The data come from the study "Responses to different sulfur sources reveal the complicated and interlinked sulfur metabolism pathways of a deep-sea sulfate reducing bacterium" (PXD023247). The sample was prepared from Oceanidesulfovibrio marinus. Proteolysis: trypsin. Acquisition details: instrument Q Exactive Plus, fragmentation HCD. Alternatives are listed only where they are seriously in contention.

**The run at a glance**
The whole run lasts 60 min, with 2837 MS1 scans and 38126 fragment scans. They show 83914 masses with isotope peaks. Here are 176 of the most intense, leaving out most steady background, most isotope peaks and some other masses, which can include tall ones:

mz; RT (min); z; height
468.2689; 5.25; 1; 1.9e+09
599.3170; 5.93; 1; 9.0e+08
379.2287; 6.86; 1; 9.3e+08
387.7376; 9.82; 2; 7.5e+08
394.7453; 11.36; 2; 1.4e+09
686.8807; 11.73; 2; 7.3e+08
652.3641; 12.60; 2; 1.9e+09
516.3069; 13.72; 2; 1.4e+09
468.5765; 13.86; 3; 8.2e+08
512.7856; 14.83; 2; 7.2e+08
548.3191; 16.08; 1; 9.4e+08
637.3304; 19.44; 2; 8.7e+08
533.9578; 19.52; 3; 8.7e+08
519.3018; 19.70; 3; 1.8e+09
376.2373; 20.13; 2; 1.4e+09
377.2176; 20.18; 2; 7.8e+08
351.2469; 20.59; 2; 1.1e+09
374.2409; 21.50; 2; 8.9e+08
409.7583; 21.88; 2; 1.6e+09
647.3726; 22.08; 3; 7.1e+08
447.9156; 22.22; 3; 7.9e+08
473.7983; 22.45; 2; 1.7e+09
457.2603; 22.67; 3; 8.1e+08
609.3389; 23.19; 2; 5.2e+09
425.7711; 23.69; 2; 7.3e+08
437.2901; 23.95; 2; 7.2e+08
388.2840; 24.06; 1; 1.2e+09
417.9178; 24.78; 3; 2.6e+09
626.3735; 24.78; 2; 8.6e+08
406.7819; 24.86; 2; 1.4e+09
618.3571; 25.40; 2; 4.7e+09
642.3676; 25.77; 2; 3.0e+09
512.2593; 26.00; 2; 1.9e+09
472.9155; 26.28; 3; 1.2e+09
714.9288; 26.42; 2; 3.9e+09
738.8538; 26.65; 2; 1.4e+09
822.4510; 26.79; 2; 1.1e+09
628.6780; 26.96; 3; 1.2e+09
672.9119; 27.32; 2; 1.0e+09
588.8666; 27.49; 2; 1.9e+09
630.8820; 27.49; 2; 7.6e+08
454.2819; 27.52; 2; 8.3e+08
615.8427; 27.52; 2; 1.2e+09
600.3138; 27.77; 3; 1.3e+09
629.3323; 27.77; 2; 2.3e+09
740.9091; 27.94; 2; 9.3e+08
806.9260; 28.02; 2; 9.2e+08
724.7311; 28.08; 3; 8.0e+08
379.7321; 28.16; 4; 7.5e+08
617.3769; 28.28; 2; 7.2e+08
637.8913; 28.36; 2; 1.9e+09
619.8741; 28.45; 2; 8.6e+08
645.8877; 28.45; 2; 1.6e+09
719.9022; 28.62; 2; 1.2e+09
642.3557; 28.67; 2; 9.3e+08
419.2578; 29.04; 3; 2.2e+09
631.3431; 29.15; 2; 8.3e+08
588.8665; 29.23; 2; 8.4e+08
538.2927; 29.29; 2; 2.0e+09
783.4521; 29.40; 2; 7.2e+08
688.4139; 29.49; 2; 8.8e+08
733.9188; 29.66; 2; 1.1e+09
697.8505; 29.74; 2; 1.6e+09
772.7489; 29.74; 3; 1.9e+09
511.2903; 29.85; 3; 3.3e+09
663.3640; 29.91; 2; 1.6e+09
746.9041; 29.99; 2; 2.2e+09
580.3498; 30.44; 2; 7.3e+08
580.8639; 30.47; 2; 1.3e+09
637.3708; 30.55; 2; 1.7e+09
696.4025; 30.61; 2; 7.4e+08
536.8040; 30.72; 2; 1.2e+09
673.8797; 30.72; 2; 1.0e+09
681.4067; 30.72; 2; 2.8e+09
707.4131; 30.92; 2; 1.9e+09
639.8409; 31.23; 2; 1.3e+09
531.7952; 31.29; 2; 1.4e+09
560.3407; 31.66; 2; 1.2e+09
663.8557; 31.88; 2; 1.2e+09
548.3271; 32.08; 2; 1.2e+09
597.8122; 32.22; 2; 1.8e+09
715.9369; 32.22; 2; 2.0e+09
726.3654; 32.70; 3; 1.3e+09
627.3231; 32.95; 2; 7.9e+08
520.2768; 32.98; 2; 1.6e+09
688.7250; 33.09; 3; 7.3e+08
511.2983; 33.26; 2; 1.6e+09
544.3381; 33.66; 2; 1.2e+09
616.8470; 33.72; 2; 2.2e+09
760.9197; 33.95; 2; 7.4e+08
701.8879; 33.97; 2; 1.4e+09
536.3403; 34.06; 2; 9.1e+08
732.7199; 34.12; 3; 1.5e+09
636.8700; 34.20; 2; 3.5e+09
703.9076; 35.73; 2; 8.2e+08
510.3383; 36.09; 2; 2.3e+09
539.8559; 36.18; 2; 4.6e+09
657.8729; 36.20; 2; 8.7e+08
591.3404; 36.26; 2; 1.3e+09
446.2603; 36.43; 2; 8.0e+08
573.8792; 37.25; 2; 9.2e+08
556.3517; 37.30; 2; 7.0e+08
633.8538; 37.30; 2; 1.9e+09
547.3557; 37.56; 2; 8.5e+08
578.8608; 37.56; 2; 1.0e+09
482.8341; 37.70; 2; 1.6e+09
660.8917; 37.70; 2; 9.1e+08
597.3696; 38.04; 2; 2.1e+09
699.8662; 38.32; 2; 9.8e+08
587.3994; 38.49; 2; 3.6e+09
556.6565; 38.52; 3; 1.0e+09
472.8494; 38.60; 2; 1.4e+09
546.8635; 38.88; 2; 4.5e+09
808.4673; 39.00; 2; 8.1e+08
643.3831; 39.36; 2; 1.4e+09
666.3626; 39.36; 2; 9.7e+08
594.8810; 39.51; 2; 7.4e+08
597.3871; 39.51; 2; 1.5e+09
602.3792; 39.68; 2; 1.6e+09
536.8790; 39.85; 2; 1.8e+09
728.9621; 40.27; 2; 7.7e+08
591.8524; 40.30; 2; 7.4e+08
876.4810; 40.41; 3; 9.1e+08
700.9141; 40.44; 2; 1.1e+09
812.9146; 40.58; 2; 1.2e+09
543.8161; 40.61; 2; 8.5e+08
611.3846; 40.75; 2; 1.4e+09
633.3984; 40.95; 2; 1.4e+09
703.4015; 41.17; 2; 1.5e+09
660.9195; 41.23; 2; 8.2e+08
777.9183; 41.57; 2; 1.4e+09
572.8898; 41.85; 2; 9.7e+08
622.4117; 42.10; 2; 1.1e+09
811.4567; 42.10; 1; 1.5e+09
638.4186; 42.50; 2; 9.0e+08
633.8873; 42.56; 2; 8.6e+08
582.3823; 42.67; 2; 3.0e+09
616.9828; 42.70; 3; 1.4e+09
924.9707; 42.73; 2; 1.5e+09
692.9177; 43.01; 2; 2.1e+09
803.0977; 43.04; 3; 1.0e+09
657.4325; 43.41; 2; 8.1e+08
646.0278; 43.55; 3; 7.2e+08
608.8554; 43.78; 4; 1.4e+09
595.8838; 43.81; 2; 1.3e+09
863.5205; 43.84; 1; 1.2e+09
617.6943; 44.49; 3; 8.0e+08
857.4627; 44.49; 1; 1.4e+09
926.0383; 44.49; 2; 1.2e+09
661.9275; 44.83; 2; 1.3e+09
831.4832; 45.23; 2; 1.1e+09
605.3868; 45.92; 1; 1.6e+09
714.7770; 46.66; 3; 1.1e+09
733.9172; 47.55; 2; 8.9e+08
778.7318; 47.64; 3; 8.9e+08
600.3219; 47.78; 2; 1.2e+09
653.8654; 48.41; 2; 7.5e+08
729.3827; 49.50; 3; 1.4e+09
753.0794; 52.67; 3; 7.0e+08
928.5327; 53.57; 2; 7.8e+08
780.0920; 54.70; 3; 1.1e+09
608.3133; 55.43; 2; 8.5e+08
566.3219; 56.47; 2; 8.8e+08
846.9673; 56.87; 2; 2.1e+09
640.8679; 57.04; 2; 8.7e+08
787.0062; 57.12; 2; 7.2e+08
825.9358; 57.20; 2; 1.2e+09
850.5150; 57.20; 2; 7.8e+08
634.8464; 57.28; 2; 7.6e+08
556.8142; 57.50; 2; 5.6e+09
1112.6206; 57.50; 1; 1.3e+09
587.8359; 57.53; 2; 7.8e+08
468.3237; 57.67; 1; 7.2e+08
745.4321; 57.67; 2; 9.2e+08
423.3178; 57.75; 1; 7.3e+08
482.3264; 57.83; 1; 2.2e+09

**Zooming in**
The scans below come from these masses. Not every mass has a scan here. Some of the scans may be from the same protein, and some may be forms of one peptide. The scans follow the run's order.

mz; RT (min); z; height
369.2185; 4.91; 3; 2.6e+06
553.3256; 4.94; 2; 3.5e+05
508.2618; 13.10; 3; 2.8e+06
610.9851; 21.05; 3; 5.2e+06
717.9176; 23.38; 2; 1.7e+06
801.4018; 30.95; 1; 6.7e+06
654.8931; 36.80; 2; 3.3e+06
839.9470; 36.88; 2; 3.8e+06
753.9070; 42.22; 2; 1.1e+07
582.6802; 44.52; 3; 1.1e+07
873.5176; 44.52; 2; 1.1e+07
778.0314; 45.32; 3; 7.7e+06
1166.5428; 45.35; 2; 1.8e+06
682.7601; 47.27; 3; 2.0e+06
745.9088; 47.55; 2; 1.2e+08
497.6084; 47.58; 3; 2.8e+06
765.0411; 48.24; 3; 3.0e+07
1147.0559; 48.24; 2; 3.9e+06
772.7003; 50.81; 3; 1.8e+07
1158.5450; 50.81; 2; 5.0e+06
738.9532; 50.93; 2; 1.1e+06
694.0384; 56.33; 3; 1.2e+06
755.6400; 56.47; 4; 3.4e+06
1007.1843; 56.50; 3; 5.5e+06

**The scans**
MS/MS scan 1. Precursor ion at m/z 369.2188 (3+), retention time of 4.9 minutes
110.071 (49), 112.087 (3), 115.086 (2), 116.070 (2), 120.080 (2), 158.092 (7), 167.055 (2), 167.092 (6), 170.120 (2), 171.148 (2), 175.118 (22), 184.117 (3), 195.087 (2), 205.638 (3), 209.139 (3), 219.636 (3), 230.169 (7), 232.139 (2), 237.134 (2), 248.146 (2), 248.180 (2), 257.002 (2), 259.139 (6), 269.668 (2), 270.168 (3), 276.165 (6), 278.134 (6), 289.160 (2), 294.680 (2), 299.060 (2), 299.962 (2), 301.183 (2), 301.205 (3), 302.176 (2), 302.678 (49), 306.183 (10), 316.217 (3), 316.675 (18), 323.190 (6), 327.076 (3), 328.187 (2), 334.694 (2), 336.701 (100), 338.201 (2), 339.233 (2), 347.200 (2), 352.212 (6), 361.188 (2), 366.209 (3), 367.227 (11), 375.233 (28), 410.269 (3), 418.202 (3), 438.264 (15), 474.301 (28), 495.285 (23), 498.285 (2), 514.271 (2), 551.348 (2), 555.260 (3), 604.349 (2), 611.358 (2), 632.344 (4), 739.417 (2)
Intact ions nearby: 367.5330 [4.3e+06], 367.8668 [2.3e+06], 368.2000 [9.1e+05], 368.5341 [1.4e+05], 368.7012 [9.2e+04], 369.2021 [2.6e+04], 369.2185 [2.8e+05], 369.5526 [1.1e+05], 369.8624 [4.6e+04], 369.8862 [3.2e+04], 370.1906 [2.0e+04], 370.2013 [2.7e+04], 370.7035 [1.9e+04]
Fragment ions:
H immonium 110.071
R-NH3 immonium 112.087
y1-NH3 158.092
int(GH-CO) 167.092
y1 175.118
b1++ 184.117
int(GH) 195.087
int(HV-CO) 209.139
b2++ 219.636
whole tag 230.169
int(HV) 237.134
b3++ 248.146
y2-NH3 259.139
y2 276.165
y5++ 306.183
b4++ 316.675
y6++ 334.694
a1 339.233
b5++ 366.209
b1 367.227
y3 375.233
a2 410.269
b2 438.264
y4 474.301
b3 495.285
a4 604.349
y5 611.358
b4 632.344
y7 739.417
Proposed peptides:
#1 (tmt)-HAGHVVTR: high, 99%
Protein: DNA-binding response regulator (DQK91_11650, A0A6P1ZIN5)

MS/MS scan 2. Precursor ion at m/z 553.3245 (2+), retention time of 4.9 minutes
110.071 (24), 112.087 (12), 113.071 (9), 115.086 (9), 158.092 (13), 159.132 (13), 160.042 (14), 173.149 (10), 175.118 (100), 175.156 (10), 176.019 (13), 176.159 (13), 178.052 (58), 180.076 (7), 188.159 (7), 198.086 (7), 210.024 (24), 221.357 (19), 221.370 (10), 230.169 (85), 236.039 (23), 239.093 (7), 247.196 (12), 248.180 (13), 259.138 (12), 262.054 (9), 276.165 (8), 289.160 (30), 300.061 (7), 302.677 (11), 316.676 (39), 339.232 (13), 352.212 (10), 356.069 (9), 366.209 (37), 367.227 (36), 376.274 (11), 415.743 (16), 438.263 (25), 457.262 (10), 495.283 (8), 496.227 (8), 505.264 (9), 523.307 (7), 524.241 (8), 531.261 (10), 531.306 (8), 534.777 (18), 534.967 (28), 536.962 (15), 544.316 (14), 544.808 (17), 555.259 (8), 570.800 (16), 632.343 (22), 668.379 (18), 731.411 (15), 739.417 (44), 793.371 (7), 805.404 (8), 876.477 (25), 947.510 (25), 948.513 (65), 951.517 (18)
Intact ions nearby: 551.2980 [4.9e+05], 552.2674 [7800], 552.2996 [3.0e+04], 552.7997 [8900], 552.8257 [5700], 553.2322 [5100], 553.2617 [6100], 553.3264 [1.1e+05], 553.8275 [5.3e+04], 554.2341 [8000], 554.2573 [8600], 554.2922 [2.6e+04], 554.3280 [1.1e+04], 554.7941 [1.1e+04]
The same neutral mass as scan 1, in a different charge state and at about the same time. The peaks in common include that scan's b2, b3, b4, b4++, b5++, y1, y2 and y7.
Fragment ions:
H immonium 110.071
R-NH3 immonium 112.087
y1-NH3 158.092
y1 175.118
whole tag 230.169
y2-NH3 259.138
y2 276.165
b4++ 316.676
a1 339.232
b5++ 366.209
b1 367.227
b6++ 415.743
b2 438.263
b7-H2O++ 457.262
b3 495.283
precursor-H2O++ 544.316
precursor-NH3++ 544.808
b4 632.343
y6 668.379
b5 731.411
y7 739.417
Proposed peptides:
#1 (tmt)-HAGHVVTR: high, 99%
Protein: DNA-binding response regulator (DQK91_11650, A0A6P1ZIN5)

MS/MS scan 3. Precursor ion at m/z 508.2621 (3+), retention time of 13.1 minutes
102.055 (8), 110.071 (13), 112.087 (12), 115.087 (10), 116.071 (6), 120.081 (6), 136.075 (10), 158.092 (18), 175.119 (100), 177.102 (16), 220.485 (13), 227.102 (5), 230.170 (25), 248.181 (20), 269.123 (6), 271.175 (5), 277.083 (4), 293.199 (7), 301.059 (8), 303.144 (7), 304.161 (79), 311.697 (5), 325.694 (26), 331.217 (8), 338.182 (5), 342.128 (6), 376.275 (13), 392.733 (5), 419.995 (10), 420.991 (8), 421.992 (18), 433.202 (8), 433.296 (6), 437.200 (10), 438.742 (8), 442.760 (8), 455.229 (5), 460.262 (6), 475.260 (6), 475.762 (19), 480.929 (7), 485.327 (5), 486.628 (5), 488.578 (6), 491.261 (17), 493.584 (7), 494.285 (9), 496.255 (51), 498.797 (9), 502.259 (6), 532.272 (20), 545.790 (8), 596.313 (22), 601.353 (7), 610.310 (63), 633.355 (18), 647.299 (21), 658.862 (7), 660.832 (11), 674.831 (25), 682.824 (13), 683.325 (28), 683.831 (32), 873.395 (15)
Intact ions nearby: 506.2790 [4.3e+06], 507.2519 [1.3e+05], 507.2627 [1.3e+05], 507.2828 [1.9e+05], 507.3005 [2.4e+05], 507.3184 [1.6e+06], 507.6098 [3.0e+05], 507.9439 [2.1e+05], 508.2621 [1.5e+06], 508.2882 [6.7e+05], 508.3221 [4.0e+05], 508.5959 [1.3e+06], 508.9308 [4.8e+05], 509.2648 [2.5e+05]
Fragment ions:
E immonium 102.055
R-NH3 immonium 112.087
Y immonium 136.075
y1-NH3 158.092
y1 175.119
int(PE) 227.102
whole tag 230.170
y2 304.161
b3++ 325.694
b1 331.217
int(PED) 342.128
y3 433.202
y7++ 437.200
b5++ 438.742
b2 494.285
b6++ 496.255
precursor-H2O+++ 502.259
y4 532.272
b7++ 545.790
b8++ 610.310
b3-NH3 633.355
y5 647.299
b9++ 674.831
y7 873.395
Proposed peptides:
#1 (tmt)-TYRPEDVEER: high, 99%
Protein: Uncharacterized protein (DQK91_13300, A0A6P1ZIF1)

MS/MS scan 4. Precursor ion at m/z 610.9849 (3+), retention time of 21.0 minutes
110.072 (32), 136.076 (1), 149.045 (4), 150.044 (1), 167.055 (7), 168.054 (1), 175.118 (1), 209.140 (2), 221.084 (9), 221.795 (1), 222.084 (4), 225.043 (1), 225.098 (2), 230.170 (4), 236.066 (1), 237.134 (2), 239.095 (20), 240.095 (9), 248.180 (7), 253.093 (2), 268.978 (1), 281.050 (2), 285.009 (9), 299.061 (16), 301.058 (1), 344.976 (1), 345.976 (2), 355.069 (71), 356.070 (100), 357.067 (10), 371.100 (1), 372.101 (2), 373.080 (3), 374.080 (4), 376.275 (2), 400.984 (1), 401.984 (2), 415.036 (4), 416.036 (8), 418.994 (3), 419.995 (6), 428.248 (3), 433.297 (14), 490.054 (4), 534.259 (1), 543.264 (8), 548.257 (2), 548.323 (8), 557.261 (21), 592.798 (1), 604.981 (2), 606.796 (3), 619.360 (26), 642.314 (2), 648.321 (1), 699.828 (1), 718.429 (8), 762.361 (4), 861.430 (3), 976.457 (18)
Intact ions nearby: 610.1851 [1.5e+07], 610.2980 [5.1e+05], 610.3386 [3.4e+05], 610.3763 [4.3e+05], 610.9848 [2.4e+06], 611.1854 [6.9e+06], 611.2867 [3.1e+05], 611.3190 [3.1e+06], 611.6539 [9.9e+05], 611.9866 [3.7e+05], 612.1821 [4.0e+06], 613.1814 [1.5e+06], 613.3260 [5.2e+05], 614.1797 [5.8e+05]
Fragment ions:
H immonium 110.072
Y immonium 136.076
whole tag 230.170
y1 376.275
y6++ 428.248
y2 433.297
b8-H2O++ 548.257
y3 548.323
b8++ 557.261
precursor-H2O+++ 604.981
b9++ 606.796
y4 619.360
b10++ 642.314
b4 648.321
b11++ 699.828
y5 718.429
b5 762.361
b6 861.430
b7 976.457
Proposed peptides:
#1 (tmt)-ES(-h2o)GYNVDHVADGK(tmt): low, 55%
#2 (tmt)-E(-h2o)SGYNVDHVADGK(tmt): very low, 35%
Localization is not certain.
Protein: DNA-binding response regulator (DQK91_11650, A0A6P1ZIN5)

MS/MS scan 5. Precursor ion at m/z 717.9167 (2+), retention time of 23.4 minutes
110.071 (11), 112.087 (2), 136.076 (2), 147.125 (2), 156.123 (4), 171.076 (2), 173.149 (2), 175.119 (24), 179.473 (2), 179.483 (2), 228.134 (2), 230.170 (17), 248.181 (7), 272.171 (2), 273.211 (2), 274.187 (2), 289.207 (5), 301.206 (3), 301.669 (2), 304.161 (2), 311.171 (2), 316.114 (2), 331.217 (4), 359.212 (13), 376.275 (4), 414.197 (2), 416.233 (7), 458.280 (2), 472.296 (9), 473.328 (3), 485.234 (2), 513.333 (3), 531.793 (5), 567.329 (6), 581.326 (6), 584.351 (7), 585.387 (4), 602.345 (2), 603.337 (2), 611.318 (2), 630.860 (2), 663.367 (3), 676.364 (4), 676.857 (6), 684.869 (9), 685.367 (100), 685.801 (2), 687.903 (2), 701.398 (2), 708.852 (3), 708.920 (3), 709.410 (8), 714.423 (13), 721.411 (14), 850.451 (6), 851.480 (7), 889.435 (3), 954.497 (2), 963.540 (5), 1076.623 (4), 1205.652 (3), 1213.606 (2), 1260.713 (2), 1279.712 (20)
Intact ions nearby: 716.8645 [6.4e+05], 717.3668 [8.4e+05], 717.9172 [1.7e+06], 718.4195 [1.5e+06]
Fragment ions: no assignments
Proposed peptides: no reliable match

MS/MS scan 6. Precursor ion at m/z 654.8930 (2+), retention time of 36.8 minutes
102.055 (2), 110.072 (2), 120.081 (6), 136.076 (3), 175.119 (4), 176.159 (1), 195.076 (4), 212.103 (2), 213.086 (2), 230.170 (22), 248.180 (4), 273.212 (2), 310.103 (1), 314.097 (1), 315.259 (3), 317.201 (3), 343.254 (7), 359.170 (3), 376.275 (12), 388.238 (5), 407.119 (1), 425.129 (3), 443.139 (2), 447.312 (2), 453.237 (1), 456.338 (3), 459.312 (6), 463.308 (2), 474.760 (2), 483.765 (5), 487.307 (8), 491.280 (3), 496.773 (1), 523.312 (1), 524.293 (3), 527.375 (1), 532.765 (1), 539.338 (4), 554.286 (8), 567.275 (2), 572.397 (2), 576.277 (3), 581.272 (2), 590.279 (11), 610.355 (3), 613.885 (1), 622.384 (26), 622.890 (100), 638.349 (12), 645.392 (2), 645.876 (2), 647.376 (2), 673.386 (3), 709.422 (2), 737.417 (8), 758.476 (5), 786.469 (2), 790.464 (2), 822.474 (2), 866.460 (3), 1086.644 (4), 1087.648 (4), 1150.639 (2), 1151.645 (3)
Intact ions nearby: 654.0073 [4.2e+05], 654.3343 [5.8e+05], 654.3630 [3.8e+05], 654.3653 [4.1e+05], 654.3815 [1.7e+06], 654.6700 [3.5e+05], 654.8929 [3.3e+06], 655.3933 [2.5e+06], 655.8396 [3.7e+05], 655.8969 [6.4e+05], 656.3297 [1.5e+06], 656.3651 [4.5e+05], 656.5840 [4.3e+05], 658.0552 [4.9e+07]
Fragment ions:
whole tag 230.170
b1 317.201
y1 376.275
b2 388.238
a3 459.312
b3 487.307
y2 523.312
y3-CH4SO 572.397
precursor-CH4SO++ 622.890
a4 645.392
b4 673.386
a5 758.476
b5 786.469
y4 822.474
Proposed peptides:
#1 (tmt)-SAVWLM(ox)K(tmt): fairly high, 90%
Protein: RNA polymerase factor sigma-54 (rpoN, A0A6P1ZBH7)

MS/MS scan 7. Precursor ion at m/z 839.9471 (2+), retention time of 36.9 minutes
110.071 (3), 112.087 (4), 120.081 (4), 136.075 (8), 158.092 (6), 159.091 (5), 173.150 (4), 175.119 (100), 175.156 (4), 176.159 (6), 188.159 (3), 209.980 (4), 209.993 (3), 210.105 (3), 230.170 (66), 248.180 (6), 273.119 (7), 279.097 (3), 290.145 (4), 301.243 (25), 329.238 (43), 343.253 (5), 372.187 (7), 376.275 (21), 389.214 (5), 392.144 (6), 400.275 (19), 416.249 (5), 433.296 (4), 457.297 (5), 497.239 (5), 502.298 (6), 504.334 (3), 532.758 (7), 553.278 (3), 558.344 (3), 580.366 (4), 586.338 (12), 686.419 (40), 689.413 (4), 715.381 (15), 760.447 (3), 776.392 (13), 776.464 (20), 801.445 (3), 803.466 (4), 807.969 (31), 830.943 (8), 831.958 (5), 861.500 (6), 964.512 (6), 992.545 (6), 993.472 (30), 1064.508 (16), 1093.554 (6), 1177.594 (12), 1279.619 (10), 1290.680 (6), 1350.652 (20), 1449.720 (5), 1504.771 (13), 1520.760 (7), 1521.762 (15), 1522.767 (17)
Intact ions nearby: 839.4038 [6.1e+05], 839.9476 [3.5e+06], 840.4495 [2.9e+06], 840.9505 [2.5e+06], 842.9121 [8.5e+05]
Fragment ions:
R-NH3 immonium 112.087
Y immonium 136.075
y1-NH3 158.092
y1 175.119
whole tag 230.170
y2-NH3 273.119
int(YD) 279.097
y2 290.145
a1 301.243
b1 329.238
y3-NH3 372.187
y3 389.214
b2 400.275
b3 457.297
y4 502.298
a4 558.344
b4 586.338
y6 686.419
b5 715.381
y7 801.445
precursor-H2O++ 830.943
y8 964.512
b7 993.472
b8 1064.508
y9 1093.554
b9 1177.594
y11 1279.619
b10 1290.680
y12 1350.652
b12 1504.771
Proposed peptides:
#1 (tmt)-VAGEEYDAIIVDR: high, 99%
Protein: DNA-binding response regulator (DQK91_11650, A0A6P1ZIN5)

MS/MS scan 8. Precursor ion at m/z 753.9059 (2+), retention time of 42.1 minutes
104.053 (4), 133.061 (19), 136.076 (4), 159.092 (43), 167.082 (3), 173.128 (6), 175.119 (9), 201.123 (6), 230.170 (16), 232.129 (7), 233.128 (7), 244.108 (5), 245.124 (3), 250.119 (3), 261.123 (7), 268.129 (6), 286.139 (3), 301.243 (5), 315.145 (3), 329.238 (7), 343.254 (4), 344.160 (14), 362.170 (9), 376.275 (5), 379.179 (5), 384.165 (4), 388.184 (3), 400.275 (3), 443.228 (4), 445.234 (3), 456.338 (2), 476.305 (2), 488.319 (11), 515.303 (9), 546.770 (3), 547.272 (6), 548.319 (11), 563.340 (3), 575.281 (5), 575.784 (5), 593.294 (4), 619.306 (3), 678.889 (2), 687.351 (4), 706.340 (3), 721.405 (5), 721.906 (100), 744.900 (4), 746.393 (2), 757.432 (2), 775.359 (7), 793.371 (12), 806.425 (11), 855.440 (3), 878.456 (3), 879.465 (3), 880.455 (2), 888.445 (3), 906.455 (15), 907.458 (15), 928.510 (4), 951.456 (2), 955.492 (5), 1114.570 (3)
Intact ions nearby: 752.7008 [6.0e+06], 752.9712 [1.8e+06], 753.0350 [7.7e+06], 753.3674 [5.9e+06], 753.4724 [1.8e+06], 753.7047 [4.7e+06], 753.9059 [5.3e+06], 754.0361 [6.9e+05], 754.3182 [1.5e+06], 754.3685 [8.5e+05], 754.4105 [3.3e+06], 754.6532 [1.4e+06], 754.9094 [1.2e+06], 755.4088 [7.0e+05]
Fragment ions:
M immonium 104.053
y1 175.119
whole tag 230.170
y2-NH3 245.124
a1 301.243
b1 329.238
b2 400.275
y4 488.319
b3 515.303
precursor-CH4SO++ 721.906
precursor-H2O++ 744.900
b5 757.432
y8-CH4SO 928.510
b7-CH4SO 955.492
b8-H2O 1114.570
Proposed peptides:
#1 (tmt)-VADLEM(ox)DLISR: fairly high, 90%
Protein: DNA-binding response regulator (DQK91_11650, A0A6P1ZIN5)
Probably co-isolated: (tmt)-VAYAGDLAGMESSNDPYLR, charge 3, m/z 753.37; its peaks: y4 548.319, b3 563.340, b6 806.425, y8 951.456

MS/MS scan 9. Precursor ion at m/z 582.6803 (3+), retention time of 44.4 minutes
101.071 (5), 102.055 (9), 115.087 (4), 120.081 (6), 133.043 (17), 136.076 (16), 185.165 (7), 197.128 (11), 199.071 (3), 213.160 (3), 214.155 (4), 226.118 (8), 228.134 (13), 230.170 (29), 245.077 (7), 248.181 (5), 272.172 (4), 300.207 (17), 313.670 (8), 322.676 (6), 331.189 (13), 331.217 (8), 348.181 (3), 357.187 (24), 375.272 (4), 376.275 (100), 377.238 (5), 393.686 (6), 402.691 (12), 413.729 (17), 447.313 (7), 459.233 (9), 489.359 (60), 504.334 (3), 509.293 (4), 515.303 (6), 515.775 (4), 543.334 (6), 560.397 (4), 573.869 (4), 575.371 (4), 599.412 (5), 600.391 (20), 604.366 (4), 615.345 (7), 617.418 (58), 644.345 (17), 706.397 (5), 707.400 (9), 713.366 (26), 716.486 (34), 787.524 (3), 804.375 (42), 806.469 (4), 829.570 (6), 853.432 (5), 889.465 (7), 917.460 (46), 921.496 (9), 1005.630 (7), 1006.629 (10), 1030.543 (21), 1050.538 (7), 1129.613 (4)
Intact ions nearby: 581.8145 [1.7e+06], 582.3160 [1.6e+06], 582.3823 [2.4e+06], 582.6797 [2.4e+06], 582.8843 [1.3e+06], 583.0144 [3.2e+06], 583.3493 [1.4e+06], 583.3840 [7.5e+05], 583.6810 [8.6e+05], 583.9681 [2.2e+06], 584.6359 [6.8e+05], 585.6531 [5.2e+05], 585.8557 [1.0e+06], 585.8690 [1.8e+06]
Fragment ions:
Q immonium 101.071
E immonium 102.055
C(cam) immonium 133.043
int(LV-CO) 185.165
int(LV) 213.160
int(VQ) 228.134
whole tag 230.170
b1 331.217
y1 376.275
y2 489.359
b3 515.303
y7-NH3++ 543.334
y3-NH3 600.391
y3 617.418
b4 644.345
y4 716.486
b5 804.375
y5 829.570
a6 889.465
b6 917.460
b7 1030.543
b8 1129.613
Proposed peptides:
#1 (tmt)-TPSEC(cam)LLVQIK(tmt): high, 99%
Protein: RNA polymerase factor sigma-54 (rpoN, A0A6P1ZBH7)

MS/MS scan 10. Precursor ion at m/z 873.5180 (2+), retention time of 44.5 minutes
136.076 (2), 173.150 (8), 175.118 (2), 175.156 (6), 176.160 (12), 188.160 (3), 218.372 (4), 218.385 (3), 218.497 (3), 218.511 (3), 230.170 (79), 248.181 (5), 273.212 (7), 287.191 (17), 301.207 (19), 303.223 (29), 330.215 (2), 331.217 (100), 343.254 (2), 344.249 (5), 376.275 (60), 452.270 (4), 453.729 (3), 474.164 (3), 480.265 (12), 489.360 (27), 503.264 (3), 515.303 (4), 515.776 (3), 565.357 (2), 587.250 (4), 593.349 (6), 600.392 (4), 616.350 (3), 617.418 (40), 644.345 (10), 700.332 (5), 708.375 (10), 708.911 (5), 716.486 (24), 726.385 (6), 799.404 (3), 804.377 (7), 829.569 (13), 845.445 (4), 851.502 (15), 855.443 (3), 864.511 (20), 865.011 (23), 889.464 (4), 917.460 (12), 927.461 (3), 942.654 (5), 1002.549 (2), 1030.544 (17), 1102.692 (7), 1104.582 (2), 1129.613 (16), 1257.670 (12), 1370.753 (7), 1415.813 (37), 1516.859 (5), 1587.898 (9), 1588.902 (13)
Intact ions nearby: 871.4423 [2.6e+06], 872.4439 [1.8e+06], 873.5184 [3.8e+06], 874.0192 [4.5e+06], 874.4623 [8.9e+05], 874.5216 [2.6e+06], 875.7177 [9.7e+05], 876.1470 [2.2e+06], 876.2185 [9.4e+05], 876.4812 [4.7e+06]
The same neutral mass as scan 9, at another charge and at about the same time. The peaks in common include that scan's b6, b7, b8, y1, y2, y3, y4 and y5.
Fragment ions:
whole tag 230.170
a1 303.223
b1 331.217
y1 376.275
int(PSEC(cam)) 474.164
y2 489.360
b3 515.303
int(PSEC(cam)L) 587.250
y3-NH3 600.392
a4 616.350
y3 617.418
b4 644.345
int(PSEC(cam)LL) 700.332
y4 716.486
b5 804.377
y5 829.569
precursor-H2O++ 864.511
precursor-H2O++ M+1 865.011
a6 889.464
b6 917.460
y6 942.654
a7 1002.549
b7 1030.544
y7 1102.692
b8 1129.613
b9 1257.670
b10 1370.753
y10 1415.813
Proposed peptides:
#1 (tmt)-TPSEC(cam)LLVQIK(tmt): high, 99%
Protein: RNA polymerase factor sigma-54 (rpoN, A0A6P1ZBH7)

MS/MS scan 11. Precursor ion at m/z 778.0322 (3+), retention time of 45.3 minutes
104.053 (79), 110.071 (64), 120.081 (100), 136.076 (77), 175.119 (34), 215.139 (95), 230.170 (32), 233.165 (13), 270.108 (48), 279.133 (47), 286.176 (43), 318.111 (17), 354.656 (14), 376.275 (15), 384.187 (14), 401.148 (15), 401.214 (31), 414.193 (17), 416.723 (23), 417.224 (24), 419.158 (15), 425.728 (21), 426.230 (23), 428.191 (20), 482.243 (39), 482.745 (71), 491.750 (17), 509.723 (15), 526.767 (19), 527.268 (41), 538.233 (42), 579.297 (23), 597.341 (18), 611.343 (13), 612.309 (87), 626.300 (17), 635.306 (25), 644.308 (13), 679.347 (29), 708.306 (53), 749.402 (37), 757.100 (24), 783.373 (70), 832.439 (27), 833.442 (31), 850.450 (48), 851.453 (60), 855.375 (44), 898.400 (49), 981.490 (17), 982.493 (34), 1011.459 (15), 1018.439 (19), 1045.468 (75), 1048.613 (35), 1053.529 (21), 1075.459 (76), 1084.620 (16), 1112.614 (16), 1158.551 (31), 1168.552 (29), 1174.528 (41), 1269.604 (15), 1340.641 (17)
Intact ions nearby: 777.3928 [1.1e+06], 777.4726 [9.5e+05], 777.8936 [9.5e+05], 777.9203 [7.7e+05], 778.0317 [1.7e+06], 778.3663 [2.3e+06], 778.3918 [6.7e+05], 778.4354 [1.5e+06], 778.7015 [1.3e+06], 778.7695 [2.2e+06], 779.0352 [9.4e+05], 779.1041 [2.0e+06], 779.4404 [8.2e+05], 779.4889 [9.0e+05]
Fragment ions:
M immonium 104.053
F immonium 120.081
Y immonium 136.076
y1 175.119
whole tag 230.170
y3-NH3 384.187
y3 401.214
y5 612.309
b4-CH4SO 644.308
b4 708.306
y7 783.373
b5 855.375
y8 898.400
b7-CH4SO 1011.459
b6 1018.439
y9 1045.468
b7 1075.459
y10 1158.551
b8 1174.528
b9-H2O 1269.604
Proposed peptides:
#1 (tmt)-ESM(ox)DFYGVIFDGNPNPER: high, 99%
Protein: NADH-quinone oxidoreductase subunit C (E8L03_14950, A0ABX6NKK3)

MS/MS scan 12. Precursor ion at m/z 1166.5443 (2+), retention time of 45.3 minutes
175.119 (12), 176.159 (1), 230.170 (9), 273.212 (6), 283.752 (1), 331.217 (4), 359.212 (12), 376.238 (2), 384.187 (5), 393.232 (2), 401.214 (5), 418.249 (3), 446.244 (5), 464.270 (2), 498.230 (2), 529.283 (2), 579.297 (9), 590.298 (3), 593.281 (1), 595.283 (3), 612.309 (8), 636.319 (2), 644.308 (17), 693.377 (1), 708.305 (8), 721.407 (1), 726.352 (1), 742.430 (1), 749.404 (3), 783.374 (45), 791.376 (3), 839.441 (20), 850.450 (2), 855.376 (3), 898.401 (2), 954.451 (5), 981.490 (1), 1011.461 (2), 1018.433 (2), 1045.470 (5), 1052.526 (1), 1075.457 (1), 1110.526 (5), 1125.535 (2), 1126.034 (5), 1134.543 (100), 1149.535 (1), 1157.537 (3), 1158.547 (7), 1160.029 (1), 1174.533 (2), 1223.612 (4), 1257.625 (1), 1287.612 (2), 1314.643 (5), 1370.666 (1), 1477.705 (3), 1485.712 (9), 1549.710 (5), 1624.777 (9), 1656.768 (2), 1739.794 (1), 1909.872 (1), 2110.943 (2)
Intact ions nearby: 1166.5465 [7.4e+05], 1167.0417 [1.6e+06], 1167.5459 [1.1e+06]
The same neutral mass as scan 11, in a different charge state and at about the same time. The peaks in common include scan 11's b8, y1, y3, y5, y7, y8, y9 and y10.
Fragment ions:
y1 175.119
whole tag 230.170
a1 331.217
b1 359.212
y3-NH3 384.187
y3 401.214
a2 418.249
b2 446.244
y4-NH3 498.230
b3-CH4SO 529.283
b3 593.281
y5-NH3 595.283
y5 612.309
b4-CH4SO 644.308
b4 708.305
y6 726.352
y7 783.374
b5-CH4SO 791.376
b5 855.376
y8 898.401
b7-CH4SO 1011.461
b6 1018.433
y9 1045.470
b7 1075.457
b8-CH4SO 1110.526
precursor-CH4SO++ 1134.543
precursor-H2O++ 1157.537
y10 1158.547
b8 1174.533
b9-CH4SO 1223.612
y11 1257.625
b9 1287.612
y12 1314.643
y13 1477.705
b11-CH4SO 1485.712
b11 1549.710
y14 1624.777
b13-CH4SO 1656.768
y15 1739.794
y17-CH4SO 1909.872
Proposed peptides:
#1 (tmt)-ESM(ox)DFYGVIFDGNPNPER: high, 99%
Protein: NADH-quinone oxidoreductase subunit C (E8L03_14950, A0ABX6NKK3)

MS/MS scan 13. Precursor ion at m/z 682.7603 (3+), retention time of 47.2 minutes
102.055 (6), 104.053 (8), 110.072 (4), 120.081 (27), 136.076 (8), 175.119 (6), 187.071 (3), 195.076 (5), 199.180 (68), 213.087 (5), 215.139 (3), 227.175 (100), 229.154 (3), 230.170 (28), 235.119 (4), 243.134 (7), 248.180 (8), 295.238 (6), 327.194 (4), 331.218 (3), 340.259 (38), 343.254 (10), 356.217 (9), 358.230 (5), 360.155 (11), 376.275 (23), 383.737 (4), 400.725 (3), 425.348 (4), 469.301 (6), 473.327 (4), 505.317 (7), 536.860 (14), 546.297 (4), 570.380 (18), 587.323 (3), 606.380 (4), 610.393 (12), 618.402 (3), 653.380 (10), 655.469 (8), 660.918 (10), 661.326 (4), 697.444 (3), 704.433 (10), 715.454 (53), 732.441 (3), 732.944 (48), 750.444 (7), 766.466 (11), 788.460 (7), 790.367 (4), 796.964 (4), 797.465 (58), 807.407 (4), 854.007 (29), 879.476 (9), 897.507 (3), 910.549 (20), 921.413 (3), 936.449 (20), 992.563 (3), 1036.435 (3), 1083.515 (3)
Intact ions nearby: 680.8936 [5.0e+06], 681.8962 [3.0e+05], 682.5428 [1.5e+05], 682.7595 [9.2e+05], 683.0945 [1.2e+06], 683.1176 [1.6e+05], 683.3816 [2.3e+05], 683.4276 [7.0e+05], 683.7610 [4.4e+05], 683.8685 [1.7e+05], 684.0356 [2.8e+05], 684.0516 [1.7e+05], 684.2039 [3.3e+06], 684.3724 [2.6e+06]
Fragment ions:
E immonium 102.055
F immonium 120.081
int(EG) 187.071
a2 199.180
int(IE-CO) 215.139
b2 227.175
whole tag 230.170
int(IE) 243.134
b3 340.259
int(LIE) 356.217
y4++ 358.230
y1 376.275
int(LLIE) 469.301
y2 505.317
y5++ 536.860
int(TFK(tmt)) 606.380
y6++ 610.393
y3 618.402
y7++ 660.918
y4-H2O 697.444
y8++ 704.433
y4 715.454
y9++ 732.944
y10-H2O++ 788.460
y10++ 797.465
y11++ 854.007
y12++ 910.549
Proposed peptides:
#1 LLLIEGSTFK(tmt)PLEK(tmt): high, 99%
Protein: NADH-quinone oxidoreductase subunit C (E8L03_14950, A0ABX6NKK3)

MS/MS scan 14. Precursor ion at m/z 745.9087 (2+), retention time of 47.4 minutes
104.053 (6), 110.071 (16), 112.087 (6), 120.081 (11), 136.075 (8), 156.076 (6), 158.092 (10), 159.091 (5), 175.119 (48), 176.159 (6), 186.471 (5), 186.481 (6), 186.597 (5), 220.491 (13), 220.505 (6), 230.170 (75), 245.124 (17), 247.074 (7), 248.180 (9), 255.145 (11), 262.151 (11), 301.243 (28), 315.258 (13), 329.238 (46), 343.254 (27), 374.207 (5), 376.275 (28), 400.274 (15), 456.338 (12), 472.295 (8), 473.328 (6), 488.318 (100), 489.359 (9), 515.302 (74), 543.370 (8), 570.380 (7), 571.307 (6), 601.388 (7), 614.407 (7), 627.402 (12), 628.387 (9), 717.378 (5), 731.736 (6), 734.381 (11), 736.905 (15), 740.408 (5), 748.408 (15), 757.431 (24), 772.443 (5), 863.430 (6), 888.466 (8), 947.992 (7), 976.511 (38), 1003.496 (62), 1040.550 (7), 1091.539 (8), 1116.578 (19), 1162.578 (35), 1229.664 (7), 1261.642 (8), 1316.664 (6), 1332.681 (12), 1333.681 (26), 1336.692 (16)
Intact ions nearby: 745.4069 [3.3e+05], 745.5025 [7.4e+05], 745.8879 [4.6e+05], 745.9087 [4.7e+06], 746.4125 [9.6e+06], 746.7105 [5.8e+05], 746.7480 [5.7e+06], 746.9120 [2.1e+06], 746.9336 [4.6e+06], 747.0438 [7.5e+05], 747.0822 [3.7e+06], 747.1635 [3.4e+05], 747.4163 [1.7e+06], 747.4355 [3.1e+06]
Against scan 8, the neutral mass is about 15.99 Da lighter. Shared peaks include that scan's b1, b2, b3, b5, y1 and y4.
Fragment ions:
M immonium 104.053
R-NH3 immonium 112.087
y1-NH3 158.092
y1 175.119
whole tag 230.170
y2-NH3 245.124
int(MD) 247.074
y2 262.151
a1 301.243
b1 329.238
b2 400.274
y4 488.318
b3 515.302
b4 628.387
y6 734.381
precursor-H2O++ 736.905
b5 757.431
y7 863.430
b6 888.466
y8 976.511
b7 1003.496
y9 1091.539
b8 1116.578
y10 1162.578
b9 1229.664
Proposed peptides:
#1 (tmt)-VADLEMDLISR: high, 99%
Protein: DNA-binding response regulator (DQK91_11650, A0A6P1ZIN5)

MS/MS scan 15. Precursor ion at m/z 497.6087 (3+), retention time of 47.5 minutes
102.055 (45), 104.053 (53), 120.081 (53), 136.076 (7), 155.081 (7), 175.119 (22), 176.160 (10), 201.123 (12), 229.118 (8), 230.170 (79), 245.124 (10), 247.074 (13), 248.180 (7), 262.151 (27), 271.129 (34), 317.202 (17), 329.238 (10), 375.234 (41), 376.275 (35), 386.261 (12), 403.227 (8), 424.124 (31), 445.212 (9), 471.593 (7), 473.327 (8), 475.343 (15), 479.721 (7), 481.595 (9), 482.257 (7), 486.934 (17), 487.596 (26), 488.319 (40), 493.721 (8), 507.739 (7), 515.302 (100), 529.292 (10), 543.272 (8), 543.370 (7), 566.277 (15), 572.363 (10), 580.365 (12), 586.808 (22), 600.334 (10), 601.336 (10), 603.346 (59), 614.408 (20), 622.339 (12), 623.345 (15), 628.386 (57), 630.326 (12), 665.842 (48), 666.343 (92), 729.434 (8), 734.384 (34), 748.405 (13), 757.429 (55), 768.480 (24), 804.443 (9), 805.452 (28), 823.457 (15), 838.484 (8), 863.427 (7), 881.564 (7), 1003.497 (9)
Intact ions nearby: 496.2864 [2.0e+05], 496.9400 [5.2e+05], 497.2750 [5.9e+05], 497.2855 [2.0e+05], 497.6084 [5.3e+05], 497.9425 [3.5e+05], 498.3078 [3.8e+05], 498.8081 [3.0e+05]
Same neutral mass as scan 14, in a different charge state and at about the same time. Shared peaks include that scan's b4, b5, b7, y1, y2, y4, y6 and y7.
Fragment ions:
E immonium 102.055
M immonium 104.053
y1 175.119
whole tag 230.170
y2-NH3 245.124
y2 262.151
b1 329.238
y3 375.234
y4 488.319
b3 515.302
y5 603.346
b4 628.386
a5 729.434
y6 734.384
b5 757.429
y7 863.427
b7 1003.497
Proposed peptides:
#1 (tmt)-VADLEMDLISR: high, 99%
Protein: DNA-binding response regulator (DQK91_11650, A0A6P1ZIN5)

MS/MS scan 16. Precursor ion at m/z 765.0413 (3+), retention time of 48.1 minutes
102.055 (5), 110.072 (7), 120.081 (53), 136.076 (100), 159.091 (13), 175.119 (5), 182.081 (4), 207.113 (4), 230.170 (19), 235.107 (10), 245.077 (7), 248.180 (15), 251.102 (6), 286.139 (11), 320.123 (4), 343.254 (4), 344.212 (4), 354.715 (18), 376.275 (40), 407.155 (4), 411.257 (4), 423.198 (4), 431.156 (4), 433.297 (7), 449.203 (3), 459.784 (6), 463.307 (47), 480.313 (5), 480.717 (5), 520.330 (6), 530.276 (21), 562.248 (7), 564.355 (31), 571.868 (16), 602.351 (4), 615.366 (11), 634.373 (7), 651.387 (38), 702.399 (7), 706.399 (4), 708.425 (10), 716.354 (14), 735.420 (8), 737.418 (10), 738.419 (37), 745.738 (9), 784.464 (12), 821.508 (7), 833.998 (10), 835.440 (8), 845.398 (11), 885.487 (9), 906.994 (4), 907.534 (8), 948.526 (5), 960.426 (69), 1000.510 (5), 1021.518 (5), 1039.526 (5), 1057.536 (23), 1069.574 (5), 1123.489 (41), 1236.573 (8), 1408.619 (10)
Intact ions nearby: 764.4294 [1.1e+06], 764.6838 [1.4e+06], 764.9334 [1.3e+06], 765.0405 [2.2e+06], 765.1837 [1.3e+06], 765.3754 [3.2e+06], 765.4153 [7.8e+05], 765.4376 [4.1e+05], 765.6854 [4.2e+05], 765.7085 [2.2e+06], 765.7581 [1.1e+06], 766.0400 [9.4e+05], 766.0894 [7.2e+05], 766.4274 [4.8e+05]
Fragment ions:
E immonium 102.055
F immonium 120.081
Y immonium 136.076
W immonium 159.091
int(FS-CO) 207.113
whole tag 230.170
int(FS) 235.107
int(ED) 245.077
int(IGD) 286.139
int(GDF) 320.123
b1 344.212
y1 376.275
int(GDFS) 407.155
int(DWE) 431.156
int(DYIG) 449.203
y2 463.307
b3 530.276
y3 564.355
y4 651.387
b4 716.354
y5 738.419
b5 845.398
y6 885.487
b6 960.426
y7 1000.510
y8-H2O 1039.526
y8 1057.536
b7 1123.489
b8 1236.573
b10 1408.619
Proposed peptides:
#1 (tmt)-NADWEDYIGDFSSTSK(tmt): high, 99%
Protein: RNA polymerase factor sigma-54 (rpoN, A0A6P1ZBH7)

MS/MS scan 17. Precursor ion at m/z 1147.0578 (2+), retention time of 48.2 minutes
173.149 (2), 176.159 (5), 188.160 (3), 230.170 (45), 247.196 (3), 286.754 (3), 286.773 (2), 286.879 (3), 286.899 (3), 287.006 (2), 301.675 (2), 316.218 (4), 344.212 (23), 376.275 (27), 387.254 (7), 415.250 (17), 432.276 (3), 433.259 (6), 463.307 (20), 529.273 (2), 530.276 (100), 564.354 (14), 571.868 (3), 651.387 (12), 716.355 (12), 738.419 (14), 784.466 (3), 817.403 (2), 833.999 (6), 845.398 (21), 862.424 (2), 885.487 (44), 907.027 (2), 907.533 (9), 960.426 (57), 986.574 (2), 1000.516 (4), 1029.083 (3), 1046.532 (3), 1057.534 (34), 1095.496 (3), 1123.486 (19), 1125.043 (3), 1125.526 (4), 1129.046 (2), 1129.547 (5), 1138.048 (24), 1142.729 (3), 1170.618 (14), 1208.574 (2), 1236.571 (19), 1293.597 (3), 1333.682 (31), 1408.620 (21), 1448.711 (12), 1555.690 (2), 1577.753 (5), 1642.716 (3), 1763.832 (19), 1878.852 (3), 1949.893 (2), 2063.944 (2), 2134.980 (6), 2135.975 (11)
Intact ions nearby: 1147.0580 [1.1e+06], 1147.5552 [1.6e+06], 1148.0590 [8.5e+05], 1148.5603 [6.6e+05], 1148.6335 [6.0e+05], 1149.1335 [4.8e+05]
The same neutral mass as scan 16, in a different charge state and at about the same time. Shared peaks include scan 16's y1, y2, y3, y4, y5, y6, y7 and y8.
Fragment ions:
whole tag 230.170
a1 316.218
b1 344.212
y1 376.275
a2 387.254
b2 415.250
y2 463.307
y8++ 529.273
b3 530.276
y3 564.354
y4 651.387
b4 716.355
y5 738.419
a5 817.403
b5 845.398
y6 885.487
b6 960.426
y7 1000.516
y8 1057.534
a7 1095.496
b7 1123.486
precursor-H2O++ 1138.048
y9 1170.618
a8 1208.574
b8 1236.571
b9 1293.597
y10 1333.682
b10 1408.620
y11 1448.711
b11 1555.690
y12 1577.753
b12 1642.716
y13 1763.832
y14 1878.852
y15 1949.893
Proposed peptides:
#1 (tmt)-NADWEDYIGDFSSTSK(tmt): high, 99%
Protein: RNA polymerase factor sigma-54 (rpoN, A0A6P1ZBH7)

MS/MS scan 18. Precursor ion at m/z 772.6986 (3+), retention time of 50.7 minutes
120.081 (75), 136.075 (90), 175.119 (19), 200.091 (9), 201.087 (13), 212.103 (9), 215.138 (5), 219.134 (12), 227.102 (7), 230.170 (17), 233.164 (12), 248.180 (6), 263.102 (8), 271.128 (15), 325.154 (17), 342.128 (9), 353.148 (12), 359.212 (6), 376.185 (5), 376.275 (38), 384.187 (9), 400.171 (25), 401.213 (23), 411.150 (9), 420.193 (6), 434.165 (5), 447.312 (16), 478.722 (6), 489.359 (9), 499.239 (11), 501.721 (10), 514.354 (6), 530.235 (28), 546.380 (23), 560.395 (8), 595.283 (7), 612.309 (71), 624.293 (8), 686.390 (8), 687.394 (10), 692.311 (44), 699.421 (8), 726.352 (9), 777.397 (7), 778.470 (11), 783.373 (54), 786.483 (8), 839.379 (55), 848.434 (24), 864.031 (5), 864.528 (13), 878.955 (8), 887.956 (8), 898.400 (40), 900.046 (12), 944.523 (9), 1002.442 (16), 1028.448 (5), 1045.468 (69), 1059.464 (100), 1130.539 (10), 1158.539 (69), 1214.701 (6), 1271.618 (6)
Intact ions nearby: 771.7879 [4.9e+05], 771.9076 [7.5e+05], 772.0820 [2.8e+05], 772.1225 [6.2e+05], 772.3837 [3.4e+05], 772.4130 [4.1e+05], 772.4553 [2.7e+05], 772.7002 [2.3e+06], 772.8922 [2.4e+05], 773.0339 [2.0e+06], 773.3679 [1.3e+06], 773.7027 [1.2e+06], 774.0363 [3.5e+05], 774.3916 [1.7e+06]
Relative to scan 12, this peptide measures about 16.00 Da lighter. Shared peaks include scan 12's b1, y1, y3, y5, y6, y7, y8 and y9. Shifted by that mass: that scan's b4 to 692.311, b5 to 839.379, b6 to 1002.442, b7 to 1059.464, b8 to 1158.539.
Fragment ions:
F immonium 120.081
Y immonium 136.075
y1 175.119
int(NP) 212.103
int(PE) 227.102
whole tag 230.170
int(DF) 263.102
b1 359.212
int(IFD) 376.185
y3-NH3 384.187
y3 401.213
int(FDGN) 434.165
y5-NH3 595.283
y5 612.309
b4 692.311
y6 726.352
y7 783.373
b5 839.379
y8 898.400
b6 1002.442
y9-NH3 1028.448
y9 1045.468
b7 1059.464
a8 1130.539
b8 1158.539
b9 1271.618
Proposed peptides:
#1 (tmt)-ESMDFYGVIFDGNPNPER: high, 99%
Protein: NADH-quinone oxidoreductase subunit C (E8L03_14950, A0ABX6NKK3)

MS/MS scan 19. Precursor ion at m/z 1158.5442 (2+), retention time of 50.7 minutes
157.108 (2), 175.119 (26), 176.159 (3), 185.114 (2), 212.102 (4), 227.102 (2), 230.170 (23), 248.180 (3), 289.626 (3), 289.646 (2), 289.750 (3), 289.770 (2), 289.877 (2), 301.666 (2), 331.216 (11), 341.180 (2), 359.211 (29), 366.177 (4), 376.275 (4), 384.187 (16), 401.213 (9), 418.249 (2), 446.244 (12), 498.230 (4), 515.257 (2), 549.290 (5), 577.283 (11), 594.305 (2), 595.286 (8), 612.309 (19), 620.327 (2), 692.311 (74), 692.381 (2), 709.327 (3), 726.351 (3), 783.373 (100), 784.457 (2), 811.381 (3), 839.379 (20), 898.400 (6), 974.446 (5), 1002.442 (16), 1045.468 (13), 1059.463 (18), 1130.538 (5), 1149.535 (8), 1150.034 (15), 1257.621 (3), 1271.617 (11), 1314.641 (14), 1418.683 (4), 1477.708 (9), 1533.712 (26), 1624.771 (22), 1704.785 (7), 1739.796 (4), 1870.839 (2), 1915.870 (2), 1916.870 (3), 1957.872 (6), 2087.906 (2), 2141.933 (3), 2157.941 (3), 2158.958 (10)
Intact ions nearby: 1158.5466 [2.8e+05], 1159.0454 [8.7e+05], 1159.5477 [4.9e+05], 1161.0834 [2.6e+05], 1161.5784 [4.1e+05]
Same neutral mass as scan 18, at another charge and at about the same time. Shared peaks include that scan's b9, y1, y3, y5, y6, y7, y8 and y9.
Fragment ions:
y1-H2O 157.108
y1 175.119
int(NP) 212.102
int(PE) 227.102
whole tag 230.170
a1 331.216
b1 359.211
y3-NH3 384.187
y3 401.213
a2 418.249
b2 446.244
y4-NH3 498.230
y4 515.257
a3 549.290
b3 577.283
y5-NH3 595.286
y5 612.309
b4 692.311
y6-NH3 709.327
y6 726.351
y7 783.373
a5 811.381
b5 839.379
y8 898.400
a6 974.446
b6 1002.442
y9 1045.468
b7 1059.463
precursor-H2O++ 1149.535
precursor-NH3++ 1150.034
y11 1257.621
b9 1271.617
y12 1314.641
b10 1418.683
y13 1477.708
b11 1533.712
y14 1624.771
b13 1704.785
y15 1739.796
y16 1870.839
b15 1915.870
b15 M+1 1916.870
y17 1957.872
Proposed peptides:
#1 (tmt)-ESMDFYGVIFDGNPNPER: high, 99%
Protein: NADH-quinone oxidoreductase subunit C (E8L03_14950, A0ABX6NKK3)

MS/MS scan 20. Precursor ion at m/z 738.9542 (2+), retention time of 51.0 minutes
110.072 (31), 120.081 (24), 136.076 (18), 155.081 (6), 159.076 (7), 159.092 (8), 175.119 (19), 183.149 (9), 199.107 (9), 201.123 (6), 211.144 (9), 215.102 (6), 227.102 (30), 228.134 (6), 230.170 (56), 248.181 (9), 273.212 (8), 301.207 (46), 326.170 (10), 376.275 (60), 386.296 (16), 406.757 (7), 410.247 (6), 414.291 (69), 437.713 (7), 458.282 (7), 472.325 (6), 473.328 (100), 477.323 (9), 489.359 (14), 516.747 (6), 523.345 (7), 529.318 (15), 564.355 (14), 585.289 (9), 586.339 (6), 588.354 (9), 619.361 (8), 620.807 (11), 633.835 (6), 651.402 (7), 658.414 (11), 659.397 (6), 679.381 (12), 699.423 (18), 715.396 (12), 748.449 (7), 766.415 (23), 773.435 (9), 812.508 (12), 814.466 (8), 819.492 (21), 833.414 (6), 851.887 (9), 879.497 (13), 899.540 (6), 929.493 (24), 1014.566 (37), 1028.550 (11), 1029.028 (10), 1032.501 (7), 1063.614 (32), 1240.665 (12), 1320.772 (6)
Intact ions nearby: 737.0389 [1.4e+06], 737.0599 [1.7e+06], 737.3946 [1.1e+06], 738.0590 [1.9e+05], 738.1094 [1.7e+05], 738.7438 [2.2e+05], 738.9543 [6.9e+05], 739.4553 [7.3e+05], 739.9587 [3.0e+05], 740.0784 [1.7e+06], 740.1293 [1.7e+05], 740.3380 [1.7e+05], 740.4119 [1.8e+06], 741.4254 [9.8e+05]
Fragment ions: no assignments
Proposed peptides: unidentified

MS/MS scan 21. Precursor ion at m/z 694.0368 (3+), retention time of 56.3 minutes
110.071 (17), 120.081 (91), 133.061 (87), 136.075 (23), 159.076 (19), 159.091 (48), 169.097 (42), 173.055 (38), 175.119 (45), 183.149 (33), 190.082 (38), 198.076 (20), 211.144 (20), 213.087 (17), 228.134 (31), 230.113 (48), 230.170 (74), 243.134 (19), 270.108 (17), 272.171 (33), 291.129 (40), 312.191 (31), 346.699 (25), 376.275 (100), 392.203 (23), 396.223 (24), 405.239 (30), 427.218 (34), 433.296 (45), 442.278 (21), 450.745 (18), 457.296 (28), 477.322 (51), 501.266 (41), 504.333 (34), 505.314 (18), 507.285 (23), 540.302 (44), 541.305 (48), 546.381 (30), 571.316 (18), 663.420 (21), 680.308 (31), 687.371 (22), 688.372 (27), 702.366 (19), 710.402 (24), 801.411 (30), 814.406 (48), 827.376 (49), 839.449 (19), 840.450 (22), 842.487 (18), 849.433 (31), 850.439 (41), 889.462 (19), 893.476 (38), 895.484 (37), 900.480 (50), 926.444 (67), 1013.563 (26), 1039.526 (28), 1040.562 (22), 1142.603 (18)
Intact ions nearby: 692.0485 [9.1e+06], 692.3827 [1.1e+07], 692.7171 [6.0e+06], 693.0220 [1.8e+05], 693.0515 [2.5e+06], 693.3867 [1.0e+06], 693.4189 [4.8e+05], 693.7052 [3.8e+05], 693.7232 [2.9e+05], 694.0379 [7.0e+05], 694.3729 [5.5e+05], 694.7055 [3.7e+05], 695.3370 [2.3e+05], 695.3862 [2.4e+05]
Fragment ions:
F immonium 120.081
Y immonium 136.075
y1 175.119
whole tag 230.170
y2 272.171
y4 442.278
y5 571.316
b4 680.308
y7 814.406
b5 827.376
b6 926.444
b7 1039.526
y9 1040.562
Proposed peptides:
#1 (tmt)-YGDDFVILLNEEGLPR with an M+1 precursor: high, 99%
Protein: RNA polymerase factor sigma-54 (rpoN, A0A6P1ZBH7)

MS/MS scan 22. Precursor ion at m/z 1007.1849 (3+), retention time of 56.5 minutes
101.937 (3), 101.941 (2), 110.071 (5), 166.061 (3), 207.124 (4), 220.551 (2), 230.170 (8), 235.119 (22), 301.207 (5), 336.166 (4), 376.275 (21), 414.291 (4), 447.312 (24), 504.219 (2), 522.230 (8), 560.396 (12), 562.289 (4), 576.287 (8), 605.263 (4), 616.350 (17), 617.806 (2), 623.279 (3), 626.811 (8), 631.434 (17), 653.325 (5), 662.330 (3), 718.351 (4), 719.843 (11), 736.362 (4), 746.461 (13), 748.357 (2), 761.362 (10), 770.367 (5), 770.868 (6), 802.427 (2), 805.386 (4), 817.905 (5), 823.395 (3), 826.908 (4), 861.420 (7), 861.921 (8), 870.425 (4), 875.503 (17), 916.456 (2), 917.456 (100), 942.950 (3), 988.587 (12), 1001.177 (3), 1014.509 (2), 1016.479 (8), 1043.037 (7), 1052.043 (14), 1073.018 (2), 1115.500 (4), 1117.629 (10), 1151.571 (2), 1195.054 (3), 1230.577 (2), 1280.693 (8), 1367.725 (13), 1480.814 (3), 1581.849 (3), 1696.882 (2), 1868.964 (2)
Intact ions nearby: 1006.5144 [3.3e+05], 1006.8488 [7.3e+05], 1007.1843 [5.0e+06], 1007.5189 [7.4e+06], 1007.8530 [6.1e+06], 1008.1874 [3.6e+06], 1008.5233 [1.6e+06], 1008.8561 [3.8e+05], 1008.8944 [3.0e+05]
Fragment ions:
H immonium 110.071
int(PH-CO) 207.124
whole tag 230.170
int(PH) 235.119
b1 301.207
int(PHT) 336.166
y1 376.275
b2 414.291
y2 447.312
int(PHTAD) 522.230
y3 560.396
b8++ 576.287
b4 616.350
b9-H2O++ 617.806
int(PHTADT) 623.279
b9++ 626.811
y4 631.434
b10-H2O++ 653.325
b10++ 662.330
b11++ 719.843
y5 746.461
b12-H2O++ 761.362
b12++ 770.367
b12++ M+1 770.868
b5 802.427
b13-H2O++ 817.905
b13++ 826.908
b14-H2O++ 861.420
b14-H2O++ M+1 861.921
b14++ 870.425
y6 875.503
b6 917.456
b15-H2O++ 942.950
y7 988.587
precursor-H2O+++ 1001.177
b7 1014.509
b16++ 1016.479
y17-H2O++ 1043.037
y17++ 1052.043
b17++ 1073.018
y8 1117.629
b8 1151.571
b19++ 1195.054
b20++ 1230.577
y9 1280.693
y10 1367.725
y11 1480.814
y12 1581.849
y13 1696.882
y15 1868.964
Proposed peptides:
#1 (tmt)-ALSDWDPHTADTLSYEIEDALAK(tmt): high, 99%
Protein: Uncharacterized protein (DQK91_13300, A0A6P1ZIF1)

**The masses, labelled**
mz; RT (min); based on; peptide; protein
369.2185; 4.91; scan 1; (tmt)-HAGHVVTR; DNA-binding response regulator (A0A6P1ZIN5)
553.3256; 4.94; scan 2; (tmt)-HAGHVVTR; DNA-binding response regulator (A0A6P1ZIN5)
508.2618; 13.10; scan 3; (tmt)-TYRPEDVEER; Uncharacterized protein (A0A6P1ZIF1)
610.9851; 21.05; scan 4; (tmt)-ES(-h2o)GYNVDHVADGK(tmt) (site uncertain); DNA-binding response regulator (A0A6P1ZIN5)
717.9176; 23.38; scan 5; no label; -
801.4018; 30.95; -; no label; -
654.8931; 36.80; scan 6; (tmt)-SAVWLM(ox)K(tmt); rpoN
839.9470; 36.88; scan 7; (tmt)-VAGEEYDAIIVDR; DNA-binding response regulator (A0A6P1ZIN5)
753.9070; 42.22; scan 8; (tmt)-VADLEM(ox)DLISR; DNA-binding response regulator (A0A6P1ZIN5)
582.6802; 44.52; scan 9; (tmt)-TPSEC(cam)LLVQIK(tmt); rpoN
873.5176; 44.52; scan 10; (tmt)-TPSEC(cam)LLVQIK(tmt); rpoN
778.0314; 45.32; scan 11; (tmt)-ESM(ox)DFYGVIFDGNPNPER; NADH-quinone oxidoreductase subunit C (A0ABX6NKK3)
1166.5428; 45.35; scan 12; (tmt)-ESM(ox)DFYGVIFDGNPNPER; NADH-quinone oxidoreductase subunit C (A0ABX6NKK3)
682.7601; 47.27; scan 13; LLLIEGSTFK(tmt)PLEK(tmt); NADH-quinone oxidoreductase subunit C (A0ABX6NKK3)
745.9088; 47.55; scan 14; (tmt)-VADLEMDLISR; DNA-binding response regulator (A0A6P1ZIN5)
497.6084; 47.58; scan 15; (tmt)-VADLEMDLISR; DNA-binding response regulator (A0A6P1ZIN5)
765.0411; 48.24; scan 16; (tmt)-NADWEDYIGDFSSTSK(tmt); rpoN
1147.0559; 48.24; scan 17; (tmt)-NADWEDYIGDFSSTSK(tmt); rpoN
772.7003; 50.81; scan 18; (tmt)-ESMDFYGVIFDGNPNPER; NADH-quinone oxidoreductase subunit C (A0ABX6NKK3)
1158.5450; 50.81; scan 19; (tmt)-ESMDFYGVIFDGNPNPER; NADH-quinone oxidoreductase subunit C (A0ABX6NKK3)
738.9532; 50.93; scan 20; no label; -
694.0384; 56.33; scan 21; (tmt)-YGDDFVILLNEEGLPR with an M+1 precursor; rpoN
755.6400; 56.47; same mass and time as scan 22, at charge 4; (tmt)-ALSDWDPHTADTLSYEIEDALAK(tmt); Uncharacterized protein (A0A6P1ZIF1)
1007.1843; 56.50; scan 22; (tmt)-ALSDWDPHTADTLSYEIEDALAK(tmt); Uncharacterized protein (A0A6P1ZIF1)

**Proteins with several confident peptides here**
- Scans 1, 2, 4, 7, 8, 14 and 15: 4 peptides of DNA-binding response regulator (DQK91_11650, A0A6P1ZIN5). These scans cover residues 22-34, 40-52, 130-140 and 165-172 of its 225 residues.
- Scans 3 and 22: 2 peptides of Uncharacterized protein (DQK91_13300, A0A6P1ZIF1). These scans cover residues 13-22 and 88-110 of its 120 residues.
- Scans 6, 9, 10, 16, 17 and 21: 4 peptides of RNA polymerase factor sigma-54 (rpoN, A0A6P1ZBH7). These scans cover residues 80-95, 191-201, 275-290 and 318-324 of its 471 residues.
- Scans 11, 12, 13, 18 and 19: 2 peptides of NADH-quinone oxidoreductase subunit C (E8L03_14950, A0ABX6NKK3). These scans cover residues 159-190 of its 265 residues.